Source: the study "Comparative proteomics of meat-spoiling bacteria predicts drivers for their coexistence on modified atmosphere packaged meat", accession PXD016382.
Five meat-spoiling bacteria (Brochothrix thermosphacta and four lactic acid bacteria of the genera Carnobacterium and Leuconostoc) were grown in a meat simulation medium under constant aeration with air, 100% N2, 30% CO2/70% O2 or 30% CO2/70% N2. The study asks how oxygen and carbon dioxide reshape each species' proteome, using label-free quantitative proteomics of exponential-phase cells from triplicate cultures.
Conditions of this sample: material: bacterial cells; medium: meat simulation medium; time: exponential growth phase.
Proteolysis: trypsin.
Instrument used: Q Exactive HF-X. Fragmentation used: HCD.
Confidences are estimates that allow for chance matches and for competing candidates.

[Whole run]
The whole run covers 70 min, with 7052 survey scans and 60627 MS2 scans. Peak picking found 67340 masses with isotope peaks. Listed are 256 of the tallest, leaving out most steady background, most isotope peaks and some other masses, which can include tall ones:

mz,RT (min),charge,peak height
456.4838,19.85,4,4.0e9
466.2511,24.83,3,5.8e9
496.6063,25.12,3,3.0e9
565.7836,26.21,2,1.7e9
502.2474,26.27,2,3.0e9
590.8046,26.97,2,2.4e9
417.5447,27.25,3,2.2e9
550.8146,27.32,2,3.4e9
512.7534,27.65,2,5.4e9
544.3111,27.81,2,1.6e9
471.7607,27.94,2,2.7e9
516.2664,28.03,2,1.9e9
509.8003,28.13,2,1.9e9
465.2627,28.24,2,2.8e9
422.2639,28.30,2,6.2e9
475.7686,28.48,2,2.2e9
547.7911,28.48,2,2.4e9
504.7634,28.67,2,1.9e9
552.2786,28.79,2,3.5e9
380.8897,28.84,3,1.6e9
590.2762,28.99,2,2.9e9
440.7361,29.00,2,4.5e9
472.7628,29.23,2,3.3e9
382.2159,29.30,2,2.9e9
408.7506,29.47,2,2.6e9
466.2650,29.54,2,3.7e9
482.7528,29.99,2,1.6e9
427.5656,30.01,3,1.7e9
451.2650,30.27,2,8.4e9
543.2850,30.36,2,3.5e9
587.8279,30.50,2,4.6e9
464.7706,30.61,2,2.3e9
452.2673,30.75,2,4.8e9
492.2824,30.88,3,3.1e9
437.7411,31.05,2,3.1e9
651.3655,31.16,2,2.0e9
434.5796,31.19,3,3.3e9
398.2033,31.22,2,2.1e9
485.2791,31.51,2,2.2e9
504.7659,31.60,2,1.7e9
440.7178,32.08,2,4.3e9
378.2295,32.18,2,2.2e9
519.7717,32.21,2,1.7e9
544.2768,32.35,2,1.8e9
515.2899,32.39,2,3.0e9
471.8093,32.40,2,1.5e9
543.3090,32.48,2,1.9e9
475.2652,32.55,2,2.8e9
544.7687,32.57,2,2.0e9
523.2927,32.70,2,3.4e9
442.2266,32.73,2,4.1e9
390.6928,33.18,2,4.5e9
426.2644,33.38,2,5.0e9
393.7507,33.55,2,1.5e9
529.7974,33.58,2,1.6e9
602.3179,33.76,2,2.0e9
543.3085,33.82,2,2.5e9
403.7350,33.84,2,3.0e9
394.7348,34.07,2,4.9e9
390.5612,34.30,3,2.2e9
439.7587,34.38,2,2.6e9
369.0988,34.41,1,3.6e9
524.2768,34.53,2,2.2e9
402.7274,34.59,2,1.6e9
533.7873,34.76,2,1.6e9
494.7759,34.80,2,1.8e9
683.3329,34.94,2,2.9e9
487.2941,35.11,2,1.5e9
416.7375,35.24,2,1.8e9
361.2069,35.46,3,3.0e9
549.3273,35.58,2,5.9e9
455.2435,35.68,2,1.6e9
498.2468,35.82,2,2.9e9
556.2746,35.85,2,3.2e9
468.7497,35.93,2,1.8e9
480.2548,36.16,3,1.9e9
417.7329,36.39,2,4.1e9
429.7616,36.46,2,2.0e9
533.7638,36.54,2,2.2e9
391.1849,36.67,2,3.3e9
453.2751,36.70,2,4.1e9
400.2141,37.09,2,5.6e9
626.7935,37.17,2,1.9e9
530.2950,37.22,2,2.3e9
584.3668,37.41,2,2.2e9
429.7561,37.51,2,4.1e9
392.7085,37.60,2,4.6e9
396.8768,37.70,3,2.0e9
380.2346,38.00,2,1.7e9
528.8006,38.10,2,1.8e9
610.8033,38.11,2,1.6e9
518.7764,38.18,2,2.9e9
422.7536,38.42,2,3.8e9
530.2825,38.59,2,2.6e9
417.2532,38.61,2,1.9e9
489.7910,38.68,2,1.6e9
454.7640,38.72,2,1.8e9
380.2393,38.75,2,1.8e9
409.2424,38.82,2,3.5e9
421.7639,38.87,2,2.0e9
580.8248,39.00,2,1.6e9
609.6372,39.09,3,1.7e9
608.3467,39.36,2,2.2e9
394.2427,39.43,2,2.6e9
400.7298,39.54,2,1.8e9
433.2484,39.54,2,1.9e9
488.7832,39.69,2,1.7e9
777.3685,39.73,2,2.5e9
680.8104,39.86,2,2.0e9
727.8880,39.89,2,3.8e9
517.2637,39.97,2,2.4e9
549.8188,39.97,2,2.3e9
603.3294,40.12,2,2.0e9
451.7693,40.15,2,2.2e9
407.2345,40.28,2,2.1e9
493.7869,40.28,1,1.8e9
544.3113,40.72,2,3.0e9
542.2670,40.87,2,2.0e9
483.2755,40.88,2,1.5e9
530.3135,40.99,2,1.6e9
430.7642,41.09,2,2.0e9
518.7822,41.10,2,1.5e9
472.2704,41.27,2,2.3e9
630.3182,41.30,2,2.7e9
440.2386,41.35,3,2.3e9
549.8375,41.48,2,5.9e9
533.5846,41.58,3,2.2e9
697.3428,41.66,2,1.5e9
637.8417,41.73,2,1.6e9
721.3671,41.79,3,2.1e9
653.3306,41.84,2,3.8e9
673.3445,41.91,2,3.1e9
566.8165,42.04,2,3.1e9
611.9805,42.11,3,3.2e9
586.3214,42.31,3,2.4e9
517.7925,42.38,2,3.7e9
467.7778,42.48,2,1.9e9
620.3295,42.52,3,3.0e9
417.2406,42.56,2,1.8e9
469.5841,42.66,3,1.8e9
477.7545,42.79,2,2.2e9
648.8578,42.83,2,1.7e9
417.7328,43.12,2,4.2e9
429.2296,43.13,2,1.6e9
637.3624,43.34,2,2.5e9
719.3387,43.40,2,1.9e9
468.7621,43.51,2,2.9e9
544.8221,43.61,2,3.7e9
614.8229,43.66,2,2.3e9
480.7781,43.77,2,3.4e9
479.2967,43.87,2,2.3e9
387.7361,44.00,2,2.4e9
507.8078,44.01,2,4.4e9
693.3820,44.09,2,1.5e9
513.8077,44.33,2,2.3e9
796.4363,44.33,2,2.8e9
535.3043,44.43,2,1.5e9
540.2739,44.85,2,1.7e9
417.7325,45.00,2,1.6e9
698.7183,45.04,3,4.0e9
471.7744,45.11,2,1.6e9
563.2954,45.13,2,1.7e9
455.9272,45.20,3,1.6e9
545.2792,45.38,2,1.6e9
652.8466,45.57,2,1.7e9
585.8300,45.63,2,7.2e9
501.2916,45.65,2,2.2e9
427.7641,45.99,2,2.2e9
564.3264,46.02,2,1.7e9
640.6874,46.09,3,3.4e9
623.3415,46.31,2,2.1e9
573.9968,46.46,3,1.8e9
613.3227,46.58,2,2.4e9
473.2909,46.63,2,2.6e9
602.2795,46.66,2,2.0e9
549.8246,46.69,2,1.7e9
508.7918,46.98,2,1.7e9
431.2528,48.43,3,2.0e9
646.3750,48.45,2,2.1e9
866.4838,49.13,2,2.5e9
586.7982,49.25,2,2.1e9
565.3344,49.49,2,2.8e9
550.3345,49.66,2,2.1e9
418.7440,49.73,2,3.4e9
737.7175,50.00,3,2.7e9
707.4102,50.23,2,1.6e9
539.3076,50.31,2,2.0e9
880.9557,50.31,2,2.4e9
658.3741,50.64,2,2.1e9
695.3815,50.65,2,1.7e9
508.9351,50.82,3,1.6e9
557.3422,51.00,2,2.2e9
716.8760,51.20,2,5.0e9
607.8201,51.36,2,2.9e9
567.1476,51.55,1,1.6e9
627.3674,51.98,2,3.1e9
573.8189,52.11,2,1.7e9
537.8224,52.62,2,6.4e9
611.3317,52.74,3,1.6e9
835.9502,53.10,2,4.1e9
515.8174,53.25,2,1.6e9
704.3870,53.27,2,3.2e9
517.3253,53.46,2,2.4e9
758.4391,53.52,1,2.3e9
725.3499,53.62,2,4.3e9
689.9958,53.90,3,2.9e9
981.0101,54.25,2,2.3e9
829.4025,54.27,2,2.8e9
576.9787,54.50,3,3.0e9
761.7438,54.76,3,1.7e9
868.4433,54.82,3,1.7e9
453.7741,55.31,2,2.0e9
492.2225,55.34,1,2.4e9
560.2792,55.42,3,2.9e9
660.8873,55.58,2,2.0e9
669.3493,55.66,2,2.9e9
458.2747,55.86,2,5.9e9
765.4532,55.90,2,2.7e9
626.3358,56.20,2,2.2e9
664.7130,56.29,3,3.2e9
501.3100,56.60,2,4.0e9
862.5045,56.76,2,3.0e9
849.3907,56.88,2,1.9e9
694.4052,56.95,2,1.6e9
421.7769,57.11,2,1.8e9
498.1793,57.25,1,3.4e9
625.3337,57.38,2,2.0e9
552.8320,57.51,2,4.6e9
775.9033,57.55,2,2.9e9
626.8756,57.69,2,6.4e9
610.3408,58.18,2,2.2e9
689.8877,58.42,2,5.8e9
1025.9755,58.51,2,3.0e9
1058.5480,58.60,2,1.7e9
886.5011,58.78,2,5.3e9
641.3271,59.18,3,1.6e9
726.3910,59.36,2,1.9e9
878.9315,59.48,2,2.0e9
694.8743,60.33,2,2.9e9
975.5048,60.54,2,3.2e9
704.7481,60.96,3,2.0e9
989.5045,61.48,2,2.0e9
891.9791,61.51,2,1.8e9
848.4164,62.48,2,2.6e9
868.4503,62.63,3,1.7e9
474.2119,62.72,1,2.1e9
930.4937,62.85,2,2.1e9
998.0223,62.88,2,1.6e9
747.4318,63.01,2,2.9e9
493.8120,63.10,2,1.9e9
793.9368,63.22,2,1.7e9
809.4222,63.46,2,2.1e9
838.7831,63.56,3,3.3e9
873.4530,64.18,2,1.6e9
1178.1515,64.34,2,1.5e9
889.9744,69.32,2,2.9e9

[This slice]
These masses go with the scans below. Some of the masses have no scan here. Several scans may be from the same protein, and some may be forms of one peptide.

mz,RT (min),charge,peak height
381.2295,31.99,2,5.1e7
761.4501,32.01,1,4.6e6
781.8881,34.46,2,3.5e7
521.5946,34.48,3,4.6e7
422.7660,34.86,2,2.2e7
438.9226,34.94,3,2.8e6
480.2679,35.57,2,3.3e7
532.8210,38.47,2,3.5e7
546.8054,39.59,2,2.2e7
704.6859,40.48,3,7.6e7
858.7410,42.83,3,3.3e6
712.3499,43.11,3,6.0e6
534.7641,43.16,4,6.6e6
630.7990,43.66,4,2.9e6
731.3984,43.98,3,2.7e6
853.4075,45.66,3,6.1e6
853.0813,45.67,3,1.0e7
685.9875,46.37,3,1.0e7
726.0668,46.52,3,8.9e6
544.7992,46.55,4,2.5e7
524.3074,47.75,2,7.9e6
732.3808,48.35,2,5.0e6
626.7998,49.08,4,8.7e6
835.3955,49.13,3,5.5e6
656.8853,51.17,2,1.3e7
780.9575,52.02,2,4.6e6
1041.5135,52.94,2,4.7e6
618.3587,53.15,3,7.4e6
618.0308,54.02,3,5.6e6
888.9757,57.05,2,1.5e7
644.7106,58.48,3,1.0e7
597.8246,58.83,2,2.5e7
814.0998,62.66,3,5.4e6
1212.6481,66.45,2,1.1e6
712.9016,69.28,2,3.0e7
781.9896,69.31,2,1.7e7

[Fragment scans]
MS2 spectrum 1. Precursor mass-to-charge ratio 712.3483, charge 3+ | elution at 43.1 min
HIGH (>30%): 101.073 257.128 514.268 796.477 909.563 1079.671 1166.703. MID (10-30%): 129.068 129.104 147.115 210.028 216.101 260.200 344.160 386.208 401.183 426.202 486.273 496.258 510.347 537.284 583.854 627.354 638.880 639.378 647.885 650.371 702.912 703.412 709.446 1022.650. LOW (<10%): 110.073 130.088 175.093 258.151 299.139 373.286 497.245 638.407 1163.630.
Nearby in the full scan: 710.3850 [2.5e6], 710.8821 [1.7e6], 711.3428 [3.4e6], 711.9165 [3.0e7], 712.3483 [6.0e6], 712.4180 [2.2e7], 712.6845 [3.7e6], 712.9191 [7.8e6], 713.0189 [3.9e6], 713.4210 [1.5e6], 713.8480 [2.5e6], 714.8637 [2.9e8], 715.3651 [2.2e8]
Rank 1: AMSADKDGDAHYDVISALQK (0.60)
What each peak is: y1 = 147.115; y1-H2O = 129.104; a2 = 175.093; imm H = 110.073; y1-NH3 = 130.088

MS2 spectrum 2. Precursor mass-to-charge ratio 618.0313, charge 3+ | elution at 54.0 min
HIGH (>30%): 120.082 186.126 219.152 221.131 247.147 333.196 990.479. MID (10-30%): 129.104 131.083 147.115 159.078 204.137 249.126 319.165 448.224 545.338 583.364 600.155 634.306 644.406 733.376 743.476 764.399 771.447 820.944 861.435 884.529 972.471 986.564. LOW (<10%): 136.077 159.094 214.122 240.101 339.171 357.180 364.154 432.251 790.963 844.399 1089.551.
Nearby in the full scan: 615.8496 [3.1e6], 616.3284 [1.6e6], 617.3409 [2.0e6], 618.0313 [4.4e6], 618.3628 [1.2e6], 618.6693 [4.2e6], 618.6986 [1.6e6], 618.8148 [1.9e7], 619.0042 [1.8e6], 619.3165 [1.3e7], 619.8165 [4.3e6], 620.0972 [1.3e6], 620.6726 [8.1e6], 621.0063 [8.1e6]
Rank 1: SALNGLELAVLSTPPNKK (0.90)
What each peak is: a2 = 131.083; y5 = 583.364; b2 = 159.078; y1 = 147.115; y8 = 884.529; y7 = 771.447; y1-H2O = 129.104; y15++ = 790.963
Apparently also in the isolation window: FVEQVWDWK [z=2] - b2 = 247.147; y2 = 333.196; y3 = 448.224; y4 = 634.306; y5 = 733.376; y6 = 861.435; y7 = 990.479; y8 = 1089.551

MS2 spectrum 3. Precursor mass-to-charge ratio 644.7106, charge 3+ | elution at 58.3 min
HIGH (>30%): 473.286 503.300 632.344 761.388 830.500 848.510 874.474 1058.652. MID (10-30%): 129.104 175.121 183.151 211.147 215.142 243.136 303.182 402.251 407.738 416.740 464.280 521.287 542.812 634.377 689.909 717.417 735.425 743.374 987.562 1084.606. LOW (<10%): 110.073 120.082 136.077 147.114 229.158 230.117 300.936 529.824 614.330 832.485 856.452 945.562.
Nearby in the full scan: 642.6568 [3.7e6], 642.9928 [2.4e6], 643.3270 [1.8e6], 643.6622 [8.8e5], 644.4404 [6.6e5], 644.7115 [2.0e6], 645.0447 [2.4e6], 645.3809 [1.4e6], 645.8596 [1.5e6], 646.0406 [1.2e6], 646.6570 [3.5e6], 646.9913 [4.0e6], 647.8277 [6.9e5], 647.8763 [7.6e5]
Rank 1: GNVIHITLPIIEETVQR (0.99)
What each peak is: y6 = 761.388; y7 = 874.474; y5 = 632.344; b8 = 848.510; y4 = 503.300; b8-H2O = 830.500; b10 = 1058.652; b9++ = 473.286; internal LP-CO = 183.151; b9-H2O++ = 464.280; y1 = 175.121; internal LP = 211.147; y3 = 402.251; b7 = 735.425; b6 = 634.377; internal IT = 215.142; y2 = 303.182; internal IE = 243.136; b7-H2O = 717.417; y9++ = 542.812; y9 = 1084.606; b5 = 521.287; y6-H2O = 743.374; y8 = 987.562; y5-H2O = 614.330; b9 = 945.562; imm H = 110.073; b10++ = 529.824

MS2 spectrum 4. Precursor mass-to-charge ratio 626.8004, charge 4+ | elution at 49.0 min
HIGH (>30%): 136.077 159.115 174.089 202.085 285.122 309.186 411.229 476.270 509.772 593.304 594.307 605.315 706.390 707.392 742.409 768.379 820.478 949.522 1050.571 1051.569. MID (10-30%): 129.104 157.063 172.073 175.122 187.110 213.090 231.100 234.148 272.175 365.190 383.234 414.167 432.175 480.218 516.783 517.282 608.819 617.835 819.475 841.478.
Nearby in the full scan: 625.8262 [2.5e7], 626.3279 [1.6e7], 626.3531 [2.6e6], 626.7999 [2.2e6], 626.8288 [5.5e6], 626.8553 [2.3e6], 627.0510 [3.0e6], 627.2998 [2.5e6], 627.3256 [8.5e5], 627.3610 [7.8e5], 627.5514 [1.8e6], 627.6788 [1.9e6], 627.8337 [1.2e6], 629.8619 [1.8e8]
Rank 1: SVGNVMGNFHPHGDSSIYEAMVR (0.60)
What each peak is: a2 = 159.115; imm Y = 136.077; y4 = 476.270; y5 = 605.315; y6 = 768.379; b2 = 187.110; y1 = 175.122
Apparently also in the isolation window: NSTEIILDMSK [z=2] - b2 = 202.085; y2 = 234.148; y3 = 365.190; b4 = 432.175; y4 = 480.218; y5 = 593.304; y6 = 706.390; y7 = 819.475

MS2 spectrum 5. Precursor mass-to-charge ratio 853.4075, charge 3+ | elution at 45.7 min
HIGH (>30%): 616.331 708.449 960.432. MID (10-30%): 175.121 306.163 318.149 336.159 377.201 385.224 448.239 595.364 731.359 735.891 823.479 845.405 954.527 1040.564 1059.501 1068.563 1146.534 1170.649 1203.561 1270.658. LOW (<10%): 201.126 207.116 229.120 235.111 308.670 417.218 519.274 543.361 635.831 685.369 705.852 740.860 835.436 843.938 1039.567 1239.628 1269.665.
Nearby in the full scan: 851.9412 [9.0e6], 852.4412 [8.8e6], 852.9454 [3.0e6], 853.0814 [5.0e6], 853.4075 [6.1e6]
Rank 1: VREPLIDMNGNN[+0.9840]GSVDNDPAAAMR picked at isotope +1 (0.70); VREPLIDMNGNNGSVDNDPAAAMR picked at isotope +2 (0.15)
What each peak is for the first candidate: y6 = 616.331; y9 = 960.432; b6 = 708.449; b7 = 823.479; y10 = 1059.501; y3 = 377.201; y8 = 845.405; b5 = 595.364; y2 = 306.163; y12 = 1203.561; y7 = 731.359; y1 = 175.121; b3 = 385.224; b9 = 1068.563; y4 = 448.239; b8 = 954.527; a9 = 1040.564; y11 = 1146.534; y6++ = 308.670; y5 = 519.274; b11 = 1239.628; internal ID = 229.120; internal ID-CO = 201.126; b14-H2O++ = 740.860

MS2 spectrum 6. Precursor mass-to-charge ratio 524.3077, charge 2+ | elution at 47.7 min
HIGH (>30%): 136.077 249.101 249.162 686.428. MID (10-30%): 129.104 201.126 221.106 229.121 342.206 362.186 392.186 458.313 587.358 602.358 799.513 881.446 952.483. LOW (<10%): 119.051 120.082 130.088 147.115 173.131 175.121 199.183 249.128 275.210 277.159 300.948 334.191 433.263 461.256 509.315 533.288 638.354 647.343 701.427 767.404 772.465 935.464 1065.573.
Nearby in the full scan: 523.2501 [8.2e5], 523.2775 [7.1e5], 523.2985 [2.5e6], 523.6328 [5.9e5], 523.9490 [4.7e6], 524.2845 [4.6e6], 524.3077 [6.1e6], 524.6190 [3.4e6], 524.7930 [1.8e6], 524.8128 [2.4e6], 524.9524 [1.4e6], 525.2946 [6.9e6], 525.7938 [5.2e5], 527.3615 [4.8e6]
Rank 1: [-17.0265]-QHIVEGLIR (0.99)
What each peak is: b2 = 249.101; y6 = 686.428; y5 = 587.358; b3 = 362.186; y7 = 799.513; a2 = 221.106; y4 = 458.313; internal IVE = 342.206; y1 = 175.121; b4 = 461.256; a3 = 334.191; a4 = 433.263
Apparently also in the isolation window: YLDLIANEESFKK [z=3] - y1 = 147.115; y2 = 275.210; b2 = 277.159; b3 = 392.186; y4 = 509.315; y5 = 638.354; y6 = 767.404; y7 = 881.446; y8 = 952.483; y9 = 1065.573

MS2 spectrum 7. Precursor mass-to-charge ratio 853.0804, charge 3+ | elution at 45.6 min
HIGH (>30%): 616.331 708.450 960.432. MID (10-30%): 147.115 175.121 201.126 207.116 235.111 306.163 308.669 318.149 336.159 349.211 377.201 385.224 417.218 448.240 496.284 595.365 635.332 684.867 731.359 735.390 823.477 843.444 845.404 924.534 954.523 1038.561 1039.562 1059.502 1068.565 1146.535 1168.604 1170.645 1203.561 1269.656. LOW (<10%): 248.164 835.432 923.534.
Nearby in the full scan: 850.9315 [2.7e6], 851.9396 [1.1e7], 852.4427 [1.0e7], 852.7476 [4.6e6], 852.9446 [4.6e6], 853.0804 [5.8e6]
Rank 1: VREPLIDMNGNNGSVDNDPAAAMR picked at isotope +1 (0.80); VREPLIDMNGNN[+0.9840]GSVDNDPAAAMR (0.15)
What each peak is for the first candidate: y6 = 616.331; y9 = 960.432; b6 = 708.450; b7 = 823.477; y10 = 1059.502; y8 = 845.404; y3 = 377.201; b5 = 595.365; y7 = 731.359; y12 = 1203.561; y2 = 306.163; b8 = 954.523; y4 = 448.240; b3 = 385.224; b9 = 1068.565; y1 = 175.121; y6++ = 308.669; y11 = 1146.535

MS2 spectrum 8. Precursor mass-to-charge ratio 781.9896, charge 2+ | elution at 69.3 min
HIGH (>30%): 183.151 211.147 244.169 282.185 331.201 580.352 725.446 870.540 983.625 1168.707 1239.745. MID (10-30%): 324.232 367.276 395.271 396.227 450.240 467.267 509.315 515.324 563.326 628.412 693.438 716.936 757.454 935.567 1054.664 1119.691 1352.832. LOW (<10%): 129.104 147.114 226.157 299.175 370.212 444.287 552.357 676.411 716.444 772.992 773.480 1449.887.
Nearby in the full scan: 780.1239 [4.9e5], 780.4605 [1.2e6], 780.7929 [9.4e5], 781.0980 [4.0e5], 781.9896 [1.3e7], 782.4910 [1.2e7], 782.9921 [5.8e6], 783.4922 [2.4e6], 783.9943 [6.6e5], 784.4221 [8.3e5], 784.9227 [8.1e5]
Rank 1: IPLANAIIELALSPK (0.99)
What each peak is: y14++ = 725.446; b2 = 211.147; a2 = 183.151; y2 = 244.169; y8 = 870.540; y12 = 1239.745; y9 = 983.625; y11 = 1168.707; internal PLA = 282.185; y3 = 331.201; b6 = 580.352; y13 = 1352.832; y10 = 1054.664; y7 = 757.454; internal PLANA = 467.267; b3 = 324.232; b4 = 395.271; internal PLAN = 396.227; b7 = 693.438; y14-NH3++ = 716.936; b6-NH3 = 563.326; y5 = 515.324; a4 = 367.276; b5 = 509.315; y6 = 628.412; b9 = 935.567; b11 = 1119.691; y4 = 444.287; precursor-NH3++ = 773.480; y2-H2O = 226.157; a6 = 552.357; b7-NH3 = 676.411; y14 = 1449.887; internal LAN = 299.175; internal LANA = 370.212; y1 = 147.114; y14-H2O++ = 716.444; y1-H2O = 129.104

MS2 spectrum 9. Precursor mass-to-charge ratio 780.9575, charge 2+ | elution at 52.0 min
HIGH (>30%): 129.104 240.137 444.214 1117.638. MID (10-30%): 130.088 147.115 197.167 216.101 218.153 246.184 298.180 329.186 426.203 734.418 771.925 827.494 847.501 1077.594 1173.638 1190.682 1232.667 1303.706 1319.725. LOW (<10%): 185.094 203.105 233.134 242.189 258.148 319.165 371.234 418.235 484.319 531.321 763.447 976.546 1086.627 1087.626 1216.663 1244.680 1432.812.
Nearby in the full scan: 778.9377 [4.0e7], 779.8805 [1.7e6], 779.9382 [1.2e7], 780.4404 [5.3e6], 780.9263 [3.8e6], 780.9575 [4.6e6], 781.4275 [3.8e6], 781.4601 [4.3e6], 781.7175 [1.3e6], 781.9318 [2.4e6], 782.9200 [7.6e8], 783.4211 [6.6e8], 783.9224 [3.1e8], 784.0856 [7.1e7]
Rank 1: KIEITELPYEVVK (0.99)
What each peak is: y1-H2O = 129.104; y6 = 734.418; y9 = 1077.594; y11 = 1319.725; y1 = 147.115; b7 = 827.494; y10 = 1190.682; y2 = 246.184; y7 = 847.501; y1-NH3 = 130.088; b3 = 371.234; b2 = 242.189; b10 = 1216.663; y8 = 976.546; b4 = 484.319; y12 = 1432.812; b9 = 1087.626

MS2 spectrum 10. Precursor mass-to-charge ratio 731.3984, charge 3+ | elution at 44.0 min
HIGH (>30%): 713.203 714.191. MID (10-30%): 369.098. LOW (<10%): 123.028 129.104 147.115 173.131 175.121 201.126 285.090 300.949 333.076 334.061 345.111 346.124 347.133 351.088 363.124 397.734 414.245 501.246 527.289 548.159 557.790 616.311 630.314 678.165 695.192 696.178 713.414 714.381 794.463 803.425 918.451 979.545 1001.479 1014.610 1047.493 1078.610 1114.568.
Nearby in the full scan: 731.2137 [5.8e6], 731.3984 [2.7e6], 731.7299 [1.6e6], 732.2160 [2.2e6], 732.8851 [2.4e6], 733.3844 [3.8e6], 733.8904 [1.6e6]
Rank 1: M[+15.9949]RPTQIEEIVGQPHLVGSGK (0.90)
What each peak is: y8 = 794.463; y1-H2O = 129.104; y10 = 979.545; b8 = 1001.479; b8++ = 501.246; y8++ = 397.734; y11 = 1078.610; b9 = 1114.568; b9++ = 557.790; b5 = 630.314; y1 = 147.115

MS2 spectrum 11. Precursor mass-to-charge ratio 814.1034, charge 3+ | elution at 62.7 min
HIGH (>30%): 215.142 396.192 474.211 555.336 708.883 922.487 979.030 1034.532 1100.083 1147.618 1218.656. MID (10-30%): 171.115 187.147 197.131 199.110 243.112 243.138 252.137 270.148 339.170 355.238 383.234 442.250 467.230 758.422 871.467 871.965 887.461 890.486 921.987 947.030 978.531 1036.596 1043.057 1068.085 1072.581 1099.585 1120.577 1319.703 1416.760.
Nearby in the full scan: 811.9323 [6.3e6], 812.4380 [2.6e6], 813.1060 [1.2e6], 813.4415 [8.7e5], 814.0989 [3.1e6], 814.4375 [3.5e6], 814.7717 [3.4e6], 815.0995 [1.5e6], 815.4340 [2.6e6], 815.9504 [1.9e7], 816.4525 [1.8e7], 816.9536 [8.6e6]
Rank 1: EINGALTYLLDHPEAPLSALM[+15.9949]R (0.60)
What each peak is: a2 = 215.142; b4-H2O = 396.192; y16++ isotope = 922.487; y17++ isotope = 979.030; y20++ isotope = 1100.083; y21-NH3++ = 1147.618; b3-H2O = 339.170; y15++ isotope = 871.965; y17++ = 978.531; y16++ = 921.987; b5-H2O = 467.230; b2 = 243.138; y10-CH4SO = 1036.596; y20++ = 1099.585; y15++ = 871.467; internal NGA = 243.112

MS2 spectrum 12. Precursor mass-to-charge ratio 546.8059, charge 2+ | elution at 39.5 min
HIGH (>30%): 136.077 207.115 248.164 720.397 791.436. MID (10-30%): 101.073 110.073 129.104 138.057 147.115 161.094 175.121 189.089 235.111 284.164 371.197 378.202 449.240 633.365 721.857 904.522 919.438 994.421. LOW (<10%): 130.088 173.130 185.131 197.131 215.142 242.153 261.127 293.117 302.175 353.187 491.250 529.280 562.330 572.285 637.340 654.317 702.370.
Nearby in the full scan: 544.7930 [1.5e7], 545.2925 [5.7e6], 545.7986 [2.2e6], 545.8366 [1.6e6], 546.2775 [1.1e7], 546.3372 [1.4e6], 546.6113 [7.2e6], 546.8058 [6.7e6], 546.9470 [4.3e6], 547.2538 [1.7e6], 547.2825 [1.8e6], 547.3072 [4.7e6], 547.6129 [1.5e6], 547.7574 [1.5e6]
Rank 1: TSIASAIAGSSK (0.99)
What each peak is: y9 = 791.436; y8 = 720.397; y1-H2O = 129.104; b3-H2O = 284.164; y1 = 147.115; b2 = 189.089; a2 = 161.094; y5 = 449.240; y10 = 904.522; y4 = 378.202; y7 = 633.365; y1-NH3 = 130.088; y6 = 562.330; internal IAG = 242.153; b3 = 302.175

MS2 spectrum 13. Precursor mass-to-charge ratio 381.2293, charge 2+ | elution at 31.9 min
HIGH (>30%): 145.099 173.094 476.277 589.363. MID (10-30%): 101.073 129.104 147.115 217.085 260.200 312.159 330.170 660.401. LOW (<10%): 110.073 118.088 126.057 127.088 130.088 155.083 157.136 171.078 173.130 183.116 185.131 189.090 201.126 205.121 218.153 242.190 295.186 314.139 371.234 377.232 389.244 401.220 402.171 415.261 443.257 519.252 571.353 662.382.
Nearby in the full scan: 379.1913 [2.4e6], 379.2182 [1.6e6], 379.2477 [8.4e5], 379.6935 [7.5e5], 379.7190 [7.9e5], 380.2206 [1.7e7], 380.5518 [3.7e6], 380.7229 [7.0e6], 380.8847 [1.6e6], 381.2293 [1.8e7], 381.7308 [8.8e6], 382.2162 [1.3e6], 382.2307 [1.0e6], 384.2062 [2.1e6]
Rank 1: TAISEIK (0.99)
What each peak is: a2 = 145.099; y5 = 589.363; b2 = 173.094; y4 = 476.277; y2 = 260.200; y1-H2O = 129.104; y6 = 660.401; y1 = 147.115; internal ISE = 330.170; internal ISE-H2O = 312.159; internal SE = 217.085; y1-NH3 = 130.088; internal AI-CO = 157.136; internal SE-CO = 189.090; y3-H2O = 371.234; y2-H2O = 242.190; internal IS = 201.126; y3 = 389.244; internal ISEI = 443.257; internal IS-CO = 173.130; y5-H2O = 571.353; internal IS-H2O = 183.116; b2-H2O = 155.083; internal AI = 185.131; y5++ = 295.186

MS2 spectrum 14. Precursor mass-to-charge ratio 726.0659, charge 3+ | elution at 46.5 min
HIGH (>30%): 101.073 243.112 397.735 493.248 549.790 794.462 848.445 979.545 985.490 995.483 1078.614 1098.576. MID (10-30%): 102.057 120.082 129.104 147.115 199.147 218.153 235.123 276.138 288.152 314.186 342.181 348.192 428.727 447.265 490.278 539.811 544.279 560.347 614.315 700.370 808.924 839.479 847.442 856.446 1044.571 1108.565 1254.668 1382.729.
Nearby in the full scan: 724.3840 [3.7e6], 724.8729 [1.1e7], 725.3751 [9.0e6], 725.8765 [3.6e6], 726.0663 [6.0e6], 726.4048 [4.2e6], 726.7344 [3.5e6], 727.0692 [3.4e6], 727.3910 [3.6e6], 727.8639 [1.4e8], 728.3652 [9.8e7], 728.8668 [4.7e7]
Compared with scan 10, the neutral mass is about 16.00 Da lighter. Recurring here: scan 10's y1, y8, y8++, y10 and y11. Moved by the same mass, divided by the ion's charge: that scan's b5 to 614.315, b8 to 985.490, b8++ to 493.248, b9 to 1098.576, b9++ to 549.790.
Rank 1: MRPTQIEEIVGQPHLVGSGK (0.99)
What each peak is: y8 = 794.462; b8 = 985.490; y10 = 979.545; b8++ = 493.248; b9 = 1098.576; y8++ = 397.735; imm Q = 101.073; y11 = 1078.614; b9++ = 549.790; y1 = 147.115; y4 = 348.192; y1-H2O = 129.104; b7++ = 428.727; y5 = 447.265; b5 = 614.315; b7 = 856.446; y6 = 560.347; y11++ = 539.811; b2 = 288.152; b12 = 1382.729; imm E = 102.057; b14++ = 808.924; internal PH = 235.123; y10++ = 490.278; b11 = 1254.668
Apparently also in the isolation window: GGQVLM[+15.9949]FGVGGPDAK [z=2] - y2 = 218.153; b3 = 243.112; b4 = 342.181; y6 = 544.279; y8 = 700.370; y9 = 847.442

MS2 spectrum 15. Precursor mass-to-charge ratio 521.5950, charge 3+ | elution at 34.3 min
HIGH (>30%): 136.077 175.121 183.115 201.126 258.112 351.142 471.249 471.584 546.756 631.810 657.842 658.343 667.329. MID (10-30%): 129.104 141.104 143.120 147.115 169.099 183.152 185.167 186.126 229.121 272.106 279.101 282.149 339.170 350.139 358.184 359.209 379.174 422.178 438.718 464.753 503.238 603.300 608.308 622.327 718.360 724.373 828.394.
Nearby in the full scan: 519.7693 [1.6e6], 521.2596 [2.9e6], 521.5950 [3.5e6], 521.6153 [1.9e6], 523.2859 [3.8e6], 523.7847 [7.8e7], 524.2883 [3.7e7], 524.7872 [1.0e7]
Rank 1: EVAGISEVRDESDR picked at isotope +1 (0.99)
What each peak is: y12++ = 667.329; y9++ = 546.756; y11++ = 631.810; a2 = 201.126; y1 = 175.121; y10++ = 603.300; b3-H2O = 282.149; y7++ = 438.718; b4-H2O = 339.170; b2 = 229.121; y8++ = 503.238

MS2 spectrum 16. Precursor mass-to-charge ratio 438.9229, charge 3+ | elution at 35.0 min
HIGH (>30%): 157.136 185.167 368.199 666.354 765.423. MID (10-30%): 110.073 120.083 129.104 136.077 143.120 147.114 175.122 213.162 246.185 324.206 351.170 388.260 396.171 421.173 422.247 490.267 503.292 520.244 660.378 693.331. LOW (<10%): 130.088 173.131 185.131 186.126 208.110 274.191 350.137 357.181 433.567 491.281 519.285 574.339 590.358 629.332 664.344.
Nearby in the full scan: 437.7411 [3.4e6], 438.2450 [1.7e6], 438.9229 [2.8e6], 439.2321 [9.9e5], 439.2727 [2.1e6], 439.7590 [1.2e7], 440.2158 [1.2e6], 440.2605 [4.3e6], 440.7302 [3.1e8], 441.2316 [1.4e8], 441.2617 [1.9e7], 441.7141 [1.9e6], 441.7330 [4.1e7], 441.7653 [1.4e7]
Rank 1: LNKEVAGISEVR (0.90)
What each peak is: y4 = 490.267; y6 = 660.378; y1 = 175.122; y2 = 274.191

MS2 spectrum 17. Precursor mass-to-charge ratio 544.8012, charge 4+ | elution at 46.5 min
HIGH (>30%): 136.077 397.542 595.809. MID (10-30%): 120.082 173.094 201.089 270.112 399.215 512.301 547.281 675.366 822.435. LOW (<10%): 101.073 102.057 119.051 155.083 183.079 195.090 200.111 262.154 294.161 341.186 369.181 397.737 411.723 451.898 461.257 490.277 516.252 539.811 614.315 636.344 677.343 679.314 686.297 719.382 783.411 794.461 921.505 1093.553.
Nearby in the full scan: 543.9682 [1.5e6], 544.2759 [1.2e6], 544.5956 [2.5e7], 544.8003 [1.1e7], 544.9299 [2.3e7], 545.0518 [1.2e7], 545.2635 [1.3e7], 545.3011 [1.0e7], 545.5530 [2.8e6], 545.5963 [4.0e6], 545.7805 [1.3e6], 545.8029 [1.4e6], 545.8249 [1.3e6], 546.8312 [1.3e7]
Same neutral mass as scan 14, at another charge and at about the same time. Shared peaks include scan 14's b5, y8, y8++, y10++ and y11++.
Rank 1: MRPTQIEEIVGQPHLVGSGK (0.90)
What each peak is: y8 = 794.461; b5 = 614.315; imm Q = 101.073; y8++ = 397.737; imm E = 102.057; y10++ = 490.277; y11++ = 539.811

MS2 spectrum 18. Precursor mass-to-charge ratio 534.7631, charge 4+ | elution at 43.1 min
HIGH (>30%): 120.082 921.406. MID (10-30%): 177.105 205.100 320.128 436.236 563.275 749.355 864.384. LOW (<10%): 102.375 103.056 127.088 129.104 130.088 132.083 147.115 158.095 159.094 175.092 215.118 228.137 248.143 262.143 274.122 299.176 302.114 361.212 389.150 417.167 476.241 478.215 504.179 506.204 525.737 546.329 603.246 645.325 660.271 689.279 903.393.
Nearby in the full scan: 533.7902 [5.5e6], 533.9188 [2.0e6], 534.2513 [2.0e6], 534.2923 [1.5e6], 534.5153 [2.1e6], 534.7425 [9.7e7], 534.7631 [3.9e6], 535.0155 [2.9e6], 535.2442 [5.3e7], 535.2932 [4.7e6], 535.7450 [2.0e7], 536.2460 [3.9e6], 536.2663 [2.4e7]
Rank 1: AMSADKDGDAHYDVISALQK picked at isotope +1 (0.50)
What each peak is: y1 = 147.115; y1-NH3 = 130.088; a2 = 175.092; b13++ = 689.279; y5 = 546.329

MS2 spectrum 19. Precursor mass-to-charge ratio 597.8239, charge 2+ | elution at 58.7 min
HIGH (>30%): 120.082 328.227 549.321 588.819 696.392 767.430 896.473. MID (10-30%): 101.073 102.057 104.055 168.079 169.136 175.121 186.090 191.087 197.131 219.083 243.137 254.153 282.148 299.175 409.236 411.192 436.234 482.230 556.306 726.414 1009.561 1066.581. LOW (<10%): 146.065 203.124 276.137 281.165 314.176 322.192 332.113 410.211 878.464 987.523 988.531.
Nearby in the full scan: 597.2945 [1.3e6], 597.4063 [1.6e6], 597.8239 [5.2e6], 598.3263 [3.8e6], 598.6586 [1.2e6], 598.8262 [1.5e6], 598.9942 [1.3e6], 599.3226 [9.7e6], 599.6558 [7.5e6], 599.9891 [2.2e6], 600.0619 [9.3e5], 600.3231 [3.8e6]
Rank 1: QGLEAFLNFR (0.99)
What each peak is: precursor-H2O++ = 588.819; y6 = 767.430; y5 = 696.392; y7 = 896.473; imm F = 120.082; y4 = 549.321; y3 = 436.234; b3-NH3 = 282.148; b2-H2O = 168.079; b2 = 186.090; b3 = 299.175; b4-NH3 = 411.192; y1 = 175.121; internal LE = 243.137; y8 = 1009.561; imm E = 102.057; b5-NH3 = 482.230; y9 = 1066.581; a1 = 101.073; y2 = 322.192; y7-H2O = 878.464; b3-H2O = 281.165; b4-H2O = 410.211; internal LEA = 314.176

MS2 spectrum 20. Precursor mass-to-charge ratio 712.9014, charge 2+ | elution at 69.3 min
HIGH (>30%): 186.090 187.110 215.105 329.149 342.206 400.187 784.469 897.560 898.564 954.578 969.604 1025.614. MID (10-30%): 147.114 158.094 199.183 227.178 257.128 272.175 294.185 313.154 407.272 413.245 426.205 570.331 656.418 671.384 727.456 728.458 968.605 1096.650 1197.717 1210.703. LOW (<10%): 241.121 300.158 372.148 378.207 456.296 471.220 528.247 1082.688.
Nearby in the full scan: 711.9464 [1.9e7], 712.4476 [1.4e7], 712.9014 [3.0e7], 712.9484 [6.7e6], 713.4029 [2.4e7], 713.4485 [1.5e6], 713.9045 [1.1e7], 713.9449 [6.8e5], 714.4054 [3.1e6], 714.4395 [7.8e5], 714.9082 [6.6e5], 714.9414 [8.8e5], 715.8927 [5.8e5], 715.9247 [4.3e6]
Rank 1: DVNAAGILTYLFK (0.99)
What each peak is: a2 = 187.110; y8 = 954.578; b3 = 329.149; y9 = 1025.614; b4 = 400.187; b2 = 215.105; y6 = 784.469; y7 = 897.560; internal NA = 186.090; y5 = 671.384; y2 = 294.185; y10 = 1096.650; internal NA-CO = 158.094; y3 = 407.272; y11 = 1210.703; y4 = 570.331; internal NAA = 257.128; y1 = 147.114; b6 = 528.247; internal LTY = 378.207; b5 = 471.220
Apparently also in the isolation window: LLDLAGLASILAPR [z=2] - b2 = 227.178; y2 = 272.175; b3 = 342.206; y4 = 456.296; y6 = 656.418; y7 = 727.456; y10 = 968.605

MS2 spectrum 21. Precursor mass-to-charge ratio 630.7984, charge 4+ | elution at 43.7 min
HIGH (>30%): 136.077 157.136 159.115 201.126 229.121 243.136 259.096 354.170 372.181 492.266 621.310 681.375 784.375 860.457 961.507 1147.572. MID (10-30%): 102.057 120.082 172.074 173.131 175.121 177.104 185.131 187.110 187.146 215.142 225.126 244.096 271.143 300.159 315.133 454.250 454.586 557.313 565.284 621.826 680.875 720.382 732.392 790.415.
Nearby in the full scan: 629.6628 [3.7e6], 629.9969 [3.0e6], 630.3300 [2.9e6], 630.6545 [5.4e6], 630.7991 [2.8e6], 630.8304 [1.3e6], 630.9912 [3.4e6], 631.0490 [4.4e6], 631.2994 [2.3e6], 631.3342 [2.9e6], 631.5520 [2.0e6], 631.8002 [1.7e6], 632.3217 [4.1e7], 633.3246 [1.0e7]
Rank 1: SVGNVMGNFHPHGDSSIYEAM[+15.9949]VR (0.60)
What each peak is: a2 = 159.115; imm Y = 136.077; internal HPH = 372.181; y5 = 621.310; y6 = 784.375; y4 = 492.266; b2 = 187.110; imm F = 120.082; y5-CH4SO = 557.313; internal VGN = 271.143; y1 = 175.121; imm E = 102.057

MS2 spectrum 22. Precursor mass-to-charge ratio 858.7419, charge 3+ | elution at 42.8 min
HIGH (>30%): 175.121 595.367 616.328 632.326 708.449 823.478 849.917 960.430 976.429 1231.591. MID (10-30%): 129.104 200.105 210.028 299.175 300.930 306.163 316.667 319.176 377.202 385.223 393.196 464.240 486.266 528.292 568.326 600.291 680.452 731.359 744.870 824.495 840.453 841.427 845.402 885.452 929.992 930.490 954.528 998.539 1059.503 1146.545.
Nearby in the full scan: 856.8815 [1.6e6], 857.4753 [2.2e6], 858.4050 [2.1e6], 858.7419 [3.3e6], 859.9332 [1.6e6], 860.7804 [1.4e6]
Rank 1: VREPLIDM[+15.9949]NGNNGSVDNDPAAAMR picked at isotope +2 (0.90)
What each peak is: y6 = 616.328; b6 = 708.449; b7 = 823.478; y9 = 960.430; b5 = 595.367; y1 = 175.121; b3 = 385.223; y3 = 377.202; y10 = 1059.503; y8 = 845.402; y7 = 731.359; y11 = 1146.545; a6 = 680.452; y2 = 306.163

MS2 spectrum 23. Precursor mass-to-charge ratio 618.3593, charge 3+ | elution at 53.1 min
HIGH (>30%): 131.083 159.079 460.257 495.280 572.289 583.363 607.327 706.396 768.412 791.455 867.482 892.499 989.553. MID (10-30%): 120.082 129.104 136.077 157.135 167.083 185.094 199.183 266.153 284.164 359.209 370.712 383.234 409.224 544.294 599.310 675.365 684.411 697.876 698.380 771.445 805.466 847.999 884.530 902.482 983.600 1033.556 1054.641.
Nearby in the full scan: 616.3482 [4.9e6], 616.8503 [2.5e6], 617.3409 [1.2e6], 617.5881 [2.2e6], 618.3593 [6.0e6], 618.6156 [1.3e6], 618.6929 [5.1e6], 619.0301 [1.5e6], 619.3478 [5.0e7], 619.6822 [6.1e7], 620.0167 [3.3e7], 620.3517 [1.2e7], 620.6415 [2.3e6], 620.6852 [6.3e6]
Against scan 2, the neutral mass is about 0.98 Da heavier. Shared peaks include that scan's b2, y5, y7 and y8. Moved by the same mass, divided by the ion's charge: that scan's y15++ to 791.455.
Rank 1: SALN[+0.9840]GLELAVLSTPPNKK (0.85)
What each peak is: a2 = 131.083; y15++ = 791.455; b2 = 159.079; y5 = 583.363; y8 = 884.530; y7 = 771.445; y16++ = 847.999; y9 = 983.600; y10 = 1054.641; y1-H2O = 129.104; y6 = 684.411

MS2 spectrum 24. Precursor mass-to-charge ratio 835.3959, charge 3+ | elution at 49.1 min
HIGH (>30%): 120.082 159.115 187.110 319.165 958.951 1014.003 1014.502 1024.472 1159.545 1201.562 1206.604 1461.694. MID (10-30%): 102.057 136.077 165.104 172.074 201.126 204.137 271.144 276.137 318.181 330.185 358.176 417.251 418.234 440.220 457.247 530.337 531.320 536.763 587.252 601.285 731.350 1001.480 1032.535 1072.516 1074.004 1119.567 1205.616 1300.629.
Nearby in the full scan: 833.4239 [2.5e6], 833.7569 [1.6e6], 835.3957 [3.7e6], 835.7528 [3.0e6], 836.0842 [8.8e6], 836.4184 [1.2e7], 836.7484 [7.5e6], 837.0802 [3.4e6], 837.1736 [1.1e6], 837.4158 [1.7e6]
Rank 1: SVGNVMGNFHPHGDSSIYEAMVR (0.60)
What each peak is: a2 = 159.115; y18++ = 1024.472; y17++ = 958.951; y21++ = 1159.545; b2 = 187.110; y13 = 1461.694; imm F = 120.082; imm Y = 136.077; y19++ = 1074.004; internal SI = 201.126; b4 = 358.176; b5 = 457.247; internal VGN = 271.144; internal GN = 172.074; y13++ = 731.350; b5-NH3 = 440.220; imm E = 102.057

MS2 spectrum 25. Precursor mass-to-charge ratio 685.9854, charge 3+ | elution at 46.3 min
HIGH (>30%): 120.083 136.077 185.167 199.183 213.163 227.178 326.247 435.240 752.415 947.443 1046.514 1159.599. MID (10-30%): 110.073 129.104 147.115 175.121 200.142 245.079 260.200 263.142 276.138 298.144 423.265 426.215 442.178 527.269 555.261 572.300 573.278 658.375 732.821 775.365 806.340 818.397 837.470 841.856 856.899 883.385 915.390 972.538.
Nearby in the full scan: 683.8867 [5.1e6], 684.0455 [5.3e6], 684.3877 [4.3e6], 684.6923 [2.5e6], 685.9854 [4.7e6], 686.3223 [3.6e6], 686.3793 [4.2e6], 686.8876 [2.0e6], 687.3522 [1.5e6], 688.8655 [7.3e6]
Rank 1: ILFAM[+15.9949]DQDGNTFDHPYR (0.90)
What each peak is: a2 = 199.183; imm Y = 136.077; imm F = 120.083; b2 = 227.178; y3 = 435.240; y4 = 572.300; y1 = 175.121; y15++ = 915.390; y12++ = 732.821; y14++ = 841.856; y13++ = 806.340; imm H = 110.073
Apparently also in the isolation window: VLIVEDEENLAK [z=2] - y1 = 147.115; b2 = 213.163; b3 = 326.247; y7 = 818.397; y8 = 947.443; y9 = 1046.514; y10 = 1159.599

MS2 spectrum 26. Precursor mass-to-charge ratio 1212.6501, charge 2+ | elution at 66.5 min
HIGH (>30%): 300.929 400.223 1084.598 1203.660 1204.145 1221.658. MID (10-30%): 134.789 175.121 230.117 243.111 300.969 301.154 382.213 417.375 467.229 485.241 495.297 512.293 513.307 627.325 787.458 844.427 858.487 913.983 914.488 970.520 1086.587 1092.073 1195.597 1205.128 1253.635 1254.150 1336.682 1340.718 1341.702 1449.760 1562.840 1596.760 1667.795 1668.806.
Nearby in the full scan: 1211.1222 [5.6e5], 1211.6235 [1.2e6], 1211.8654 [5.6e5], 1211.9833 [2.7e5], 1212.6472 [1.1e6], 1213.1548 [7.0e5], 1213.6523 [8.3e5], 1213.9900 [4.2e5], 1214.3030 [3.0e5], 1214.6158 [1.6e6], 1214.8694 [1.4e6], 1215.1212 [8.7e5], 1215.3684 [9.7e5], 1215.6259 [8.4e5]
Rank 1: EINGALTYLLDHPEAPLSALMR (0.90)
What each peak is: y10 = 1084.598; precursor-NH3++ = 1204.145; y11 = 1221.658; b11 = 1203.660; y7 = 787.458; y12 = 1336.682; b12 = 1340.718; y1 = 175.121; y13 = 1449.760; y14 = 1562.840; y16++ isotope = 914.488; y8 = 858.487; b5 = 485.241; y17++ = 970.520; b8-H2O = 844.427; b5-H2O = 467.229; y16++ = 913.983; internal NGA = 243.111

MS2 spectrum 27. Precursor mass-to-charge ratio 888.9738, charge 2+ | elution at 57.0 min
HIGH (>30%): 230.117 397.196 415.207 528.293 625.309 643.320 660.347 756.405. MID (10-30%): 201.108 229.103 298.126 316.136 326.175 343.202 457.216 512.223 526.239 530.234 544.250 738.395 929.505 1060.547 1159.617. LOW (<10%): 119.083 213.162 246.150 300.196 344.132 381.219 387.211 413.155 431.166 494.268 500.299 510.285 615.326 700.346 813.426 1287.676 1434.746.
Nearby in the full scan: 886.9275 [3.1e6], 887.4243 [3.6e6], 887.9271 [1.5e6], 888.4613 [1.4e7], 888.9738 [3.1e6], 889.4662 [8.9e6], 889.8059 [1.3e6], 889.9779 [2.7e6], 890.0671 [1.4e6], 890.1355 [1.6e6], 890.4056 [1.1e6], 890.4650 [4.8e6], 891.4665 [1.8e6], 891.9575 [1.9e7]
Rank 1: TQIFQVMPLTENDIK (0.90)
What each peak is: b2 = 230.117; y8 = 929.505; y9 = 1060.547; b3 = 343.202; b3-NH3 = 326.175; y12 = 1434.746; y11 = 1287.676

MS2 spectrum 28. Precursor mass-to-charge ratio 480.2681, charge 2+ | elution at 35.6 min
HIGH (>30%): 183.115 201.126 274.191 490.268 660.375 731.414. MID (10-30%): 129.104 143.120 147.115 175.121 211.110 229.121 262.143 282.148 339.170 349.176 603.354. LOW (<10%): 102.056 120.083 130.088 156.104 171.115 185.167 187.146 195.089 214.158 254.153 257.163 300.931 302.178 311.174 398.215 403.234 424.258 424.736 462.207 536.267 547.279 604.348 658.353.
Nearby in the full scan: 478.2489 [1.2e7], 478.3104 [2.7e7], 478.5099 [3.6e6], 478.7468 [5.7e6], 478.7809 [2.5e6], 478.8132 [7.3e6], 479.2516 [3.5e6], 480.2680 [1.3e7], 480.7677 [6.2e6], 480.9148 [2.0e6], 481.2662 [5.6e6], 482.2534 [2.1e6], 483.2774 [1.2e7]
Compared with scan 16, the neutral mass is about 355.23 Da lighter. Shared peaks include scan 16's y1, y2, y4 and y6.
Rank 1: EVAGISEVR (0.99)
What each peak is: y7 = 731.414; y4 = 490.268; a2 = 201.126; y6 = 660.375; y2 = 274.191; b3-H2O = 282.148; b4-H2O = 339.170; b2 = 229.121; y5 = 603.354; internal VA-CO = 143.120; y1 = 175.121; b2-H2O = 211.110; y3 = 403.234; a1 = 102.056; internal VA = 171.115; y5++ = 302.178; y2-NH3 = 257.163

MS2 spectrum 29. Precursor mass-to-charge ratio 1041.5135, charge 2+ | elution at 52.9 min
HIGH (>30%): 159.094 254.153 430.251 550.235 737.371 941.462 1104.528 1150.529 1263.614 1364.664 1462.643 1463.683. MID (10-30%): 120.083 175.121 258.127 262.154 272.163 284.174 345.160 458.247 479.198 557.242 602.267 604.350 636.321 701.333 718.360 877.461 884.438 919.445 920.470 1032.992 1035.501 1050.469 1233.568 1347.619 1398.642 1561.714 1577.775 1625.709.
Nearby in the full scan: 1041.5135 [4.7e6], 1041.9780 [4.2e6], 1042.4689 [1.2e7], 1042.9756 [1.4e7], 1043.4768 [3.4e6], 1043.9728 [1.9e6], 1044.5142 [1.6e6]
Rank 1: GLGNYNVTLDDNAMTQLSR (0.99)
What each peak is: y12 = 1364.664; y10 = 1150.529; y11 = 1263.614; b7-NH3 = 701.333; y1 = 175.121; precursor-NH3++ = 1032.992; y8 = 920.470; y14 = 1577.775; y9 = 1035.501; y2 = 262.154; y5 = 604.350; b6-NH3 = 602.267; b15-H2O = 1561.714; b7 = 718.360
Apparently also in the isolation window: ISAWYDNEYGFTSNM[+15.9949]IR [z=2] - b3 = 272.163; b4 = 458.247; y5 = 636.321; y6 = 737.371; y7 = 884.438; y8 = 941.462; y9 = 1104.528; y10 = 1233.568; y11 = 1347.619; y12 = 1462.643; y13 = 1625.709

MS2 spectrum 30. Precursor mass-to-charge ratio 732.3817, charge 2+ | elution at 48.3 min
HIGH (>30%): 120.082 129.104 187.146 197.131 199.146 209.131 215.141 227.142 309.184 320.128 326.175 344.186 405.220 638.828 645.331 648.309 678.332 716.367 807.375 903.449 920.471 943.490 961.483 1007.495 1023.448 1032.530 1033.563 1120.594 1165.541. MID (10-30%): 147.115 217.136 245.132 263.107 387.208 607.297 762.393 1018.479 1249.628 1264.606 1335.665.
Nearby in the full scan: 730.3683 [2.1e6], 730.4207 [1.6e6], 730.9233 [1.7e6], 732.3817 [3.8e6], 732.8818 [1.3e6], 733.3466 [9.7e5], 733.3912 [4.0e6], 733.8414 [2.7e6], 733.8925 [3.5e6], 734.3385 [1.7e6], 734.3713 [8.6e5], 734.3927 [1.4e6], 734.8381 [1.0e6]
Rank 1: ITELSLEAVM[+15.9949]GER (0.99)
What each peak is: y9 = 1007.495; b3-H2O = 326.175; y7 = 807.375; b2 = 215.141; b3 = 344.186; b2-H2O = 197.131; y6 = 678.332; a2 = 187.146; y9-CH4SO = 943.490; y11 = 1249.628; y5 = 607.297

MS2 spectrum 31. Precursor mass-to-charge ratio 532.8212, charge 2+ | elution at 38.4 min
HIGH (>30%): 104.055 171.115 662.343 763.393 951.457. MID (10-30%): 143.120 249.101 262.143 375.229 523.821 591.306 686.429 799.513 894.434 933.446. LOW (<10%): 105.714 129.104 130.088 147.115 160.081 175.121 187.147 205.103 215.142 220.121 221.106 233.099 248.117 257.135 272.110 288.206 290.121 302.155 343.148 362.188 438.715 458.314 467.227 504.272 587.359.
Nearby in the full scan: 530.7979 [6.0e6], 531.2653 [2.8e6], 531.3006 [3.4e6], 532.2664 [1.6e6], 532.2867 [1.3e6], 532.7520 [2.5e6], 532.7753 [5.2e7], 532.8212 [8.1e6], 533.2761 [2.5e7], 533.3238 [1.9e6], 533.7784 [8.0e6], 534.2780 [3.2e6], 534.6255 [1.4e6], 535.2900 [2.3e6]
Relative to scan 6, this peptide measures about 17.03 Da heavier. The peaks in common include that scan's y1, y4, y5, y6 and y7.
Rank 1: QHIVEGLIR (0.90)
What each peak is: b2-NH3 = 249.101; y7 = 799.513; y6 = 686.429; b2-H2O = 248.117; y5 = 587.359; y4 = 458.314; b3-NH3 = 362.188; y1 = 175.121; y2 = 288.206
Apparently also in the isolation window: IGMTASELDK [z=2] - y1 = 147.115; b2 = 171.115; y2 = 262.143; b3 = 302.155; y3 = 375.229; y4 = 504.272; y5 = 591.306; y6 = 662.343; y7 = 763.393; y8 = 894.434; y9 = 951.457

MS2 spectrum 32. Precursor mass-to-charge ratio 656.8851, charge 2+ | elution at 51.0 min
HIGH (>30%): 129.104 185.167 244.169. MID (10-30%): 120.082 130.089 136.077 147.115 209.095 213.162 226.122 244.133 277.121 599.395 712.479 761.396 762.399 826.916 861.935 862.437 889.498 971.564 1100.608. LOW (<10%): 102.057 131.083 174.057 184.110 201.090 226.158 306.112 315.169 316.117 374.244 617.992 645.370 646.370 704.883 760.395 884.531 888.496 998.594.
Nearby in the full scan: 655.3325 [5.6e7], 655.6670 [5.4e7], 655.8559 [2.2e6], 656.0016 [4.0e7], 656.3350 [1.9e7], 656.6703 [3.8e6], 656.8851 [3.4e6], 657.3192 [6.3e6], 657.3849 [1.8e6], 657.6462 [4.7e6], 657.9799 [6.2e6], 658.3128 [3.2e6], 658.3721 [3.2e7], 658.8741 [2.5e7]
Rank 1: IVESGDLPILTR (0.90)
What each peak is: a2 = 185.167; y10 = 1100.608; b2 = 213.162; y5 = 599.395; y9 = 971.564; y6 = 712.479; y8 = 884.531; imm E = 102.057
Apparently also in the isolation window: DKAEDAFEAVKDGVDNLK [z=3] - y1 = 147.115; b2 = 244.133; b3 = 315.169; y3 = 374.244; y7 = 760.395; y8 = 888.496

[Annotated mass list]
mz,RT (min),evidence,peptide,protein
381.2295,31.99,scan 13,TAISEIK,parC
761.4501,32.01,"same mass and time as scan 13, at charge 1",TAISEIK,parC
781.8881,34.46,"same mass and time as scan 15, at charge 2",EVAGISEVRDESDR picked at isotope +1,parC
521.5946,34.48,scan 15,EVAGISEVRDESDR picked at isotope +1,parC
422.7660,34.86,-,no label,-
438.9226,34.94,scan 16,LNKEVAGISEVR,parC
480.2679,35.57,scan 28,EVAGISEVR,parC
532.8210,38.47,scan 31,QHIVEGLIR,parC
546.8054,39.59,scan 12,TSIASAIAGSSK,Replication-associated recombination protein A (A0AB35G1B3)
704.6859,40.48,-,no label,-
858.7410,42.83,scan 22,VREPLIDM[+15.9949]NGNNGSVDNDPAAAMR picked at isotope +2,parC
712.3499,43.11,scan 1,AMSADKDGDAHYDVISALQK (uncertain),"Replication-associated recombination protein A (A0AB35G1B3), if the peptide is right"
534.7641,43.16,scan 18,AMSADKDGDAHYDVISALQK picked at isotope +1 (uncertain),"Replication-associated recombination protein A (A0AB35G1B3), if the peptide is right"
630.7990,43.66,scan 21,SVGNVMGNFHPHGDSSIYEAM[+15.9949]VR (uncertain),"parC, if the peptide is right"
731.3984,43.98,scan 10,M[+15.9949]RPTQIEEIVGQPHLVGSGK,Replication-associated recombination protein A (A0AB35G1B3)
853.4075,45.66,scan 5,VREPLIDMNGNN[+0.9840]GSVDNDPAAAMR picked at isotope +1 (uncertain),parC
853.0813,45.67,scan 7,VREPLIDMNGNNGSVDNDPAAAMR picked at isotope +1 (uncertain),parC
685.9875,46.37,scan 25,ILFAM[+15.9949]DQDGNTFDHPYR,parC
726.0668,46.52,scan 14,MRPTQIEEIVGQPHLVGSGK,Replication-associated recombination protein A (A0AB35G1B3)
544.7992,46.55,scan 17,MRPTQIEEIVGQPHLVGSGK,Replication-associated recombination protein A (A0AB35G1B3)
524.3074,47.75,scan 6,[-17.0265]-QHIVEGLIR,parC
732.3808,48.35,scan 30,ITELSLEAVM[+15.9949]GER,parC
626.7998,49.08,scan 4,SVGNVMGNFHPHGDSSIYEAMVR (uncertain),"parC, if the peptide is right"
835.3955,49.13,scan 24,SVGNVMGNFHPHGDSSIYEAMVR (uncertain),"parC, if the peptide is right"
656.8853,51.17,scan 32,IVESGDLPILTR,Replication-associated recombination protein A (A0AB35G1B3)
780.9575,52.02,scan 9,KIEITELPYEVVK,parC
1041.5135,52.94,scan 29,GLGNYNVTLDDNAMTQLSR,Replication-associated recombination protein A (A0AB35G1B3)
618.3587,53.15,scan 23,SALN[+0.9840]GLELAVLSTPPNKK,Replication-associated recombination protein A (A0AB35G1B3)
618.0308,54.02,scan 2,SALNGLELAVLSTPPNKK,Replication-associated recombination protein A (A0AB35G1B3)
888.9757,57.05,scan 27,TQIFQVMPLTENDIK,Replication-associated recombination protein A (A0AB35G1B3)
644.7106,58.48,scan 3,GNVIHITLPIIEETVQR,Replication-associated recombination protein A (A0AB35G1B3)
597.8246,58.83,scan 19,QGLEAFLNFR,parC
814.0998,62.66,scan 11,EINGALTYLLDHPEAPLSALM[+15.9949]R (uncertain),"parC, if the peptide is right"
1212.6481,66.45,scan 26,EINGALTYLLDHPEAPLSALMR,parC
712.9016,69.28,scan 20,DVNAAGILTYLFK,parC
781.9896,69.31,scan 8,IPLANAIIELALSPK,Replication-associated recombination protein A (A0AB35G1B3)

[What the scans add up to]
- Scans 2, 3, 8, 10, 12, 14, 17, 23, 27, 29 and 32: 8 peptides of Replication-associated recombination protein A (KII88_08660, A0AB35G1B3). These scans cover residues 9-28, 53-64, 142-156, 169-187, 195-229, 267-278 and 316-330 of its 428 residues. Scans 1 and 18 may belong here too.
- Scans 5, 6, 7, 9, 13, 15, 16, 19, 20, 22, 25, 26, 28, 30 and 31: 12 peptides of DNA topoisomerase 4 subunit A (parC, A0AB35FX52). These scans cover residues 5-17, 45-61, 95-118, 186-207, 243-249, 254-266, 278-294, 306-318, 345-354 and 373-381 of its 812 residues. Scans 4, 11, 21 and 24 may belong here too.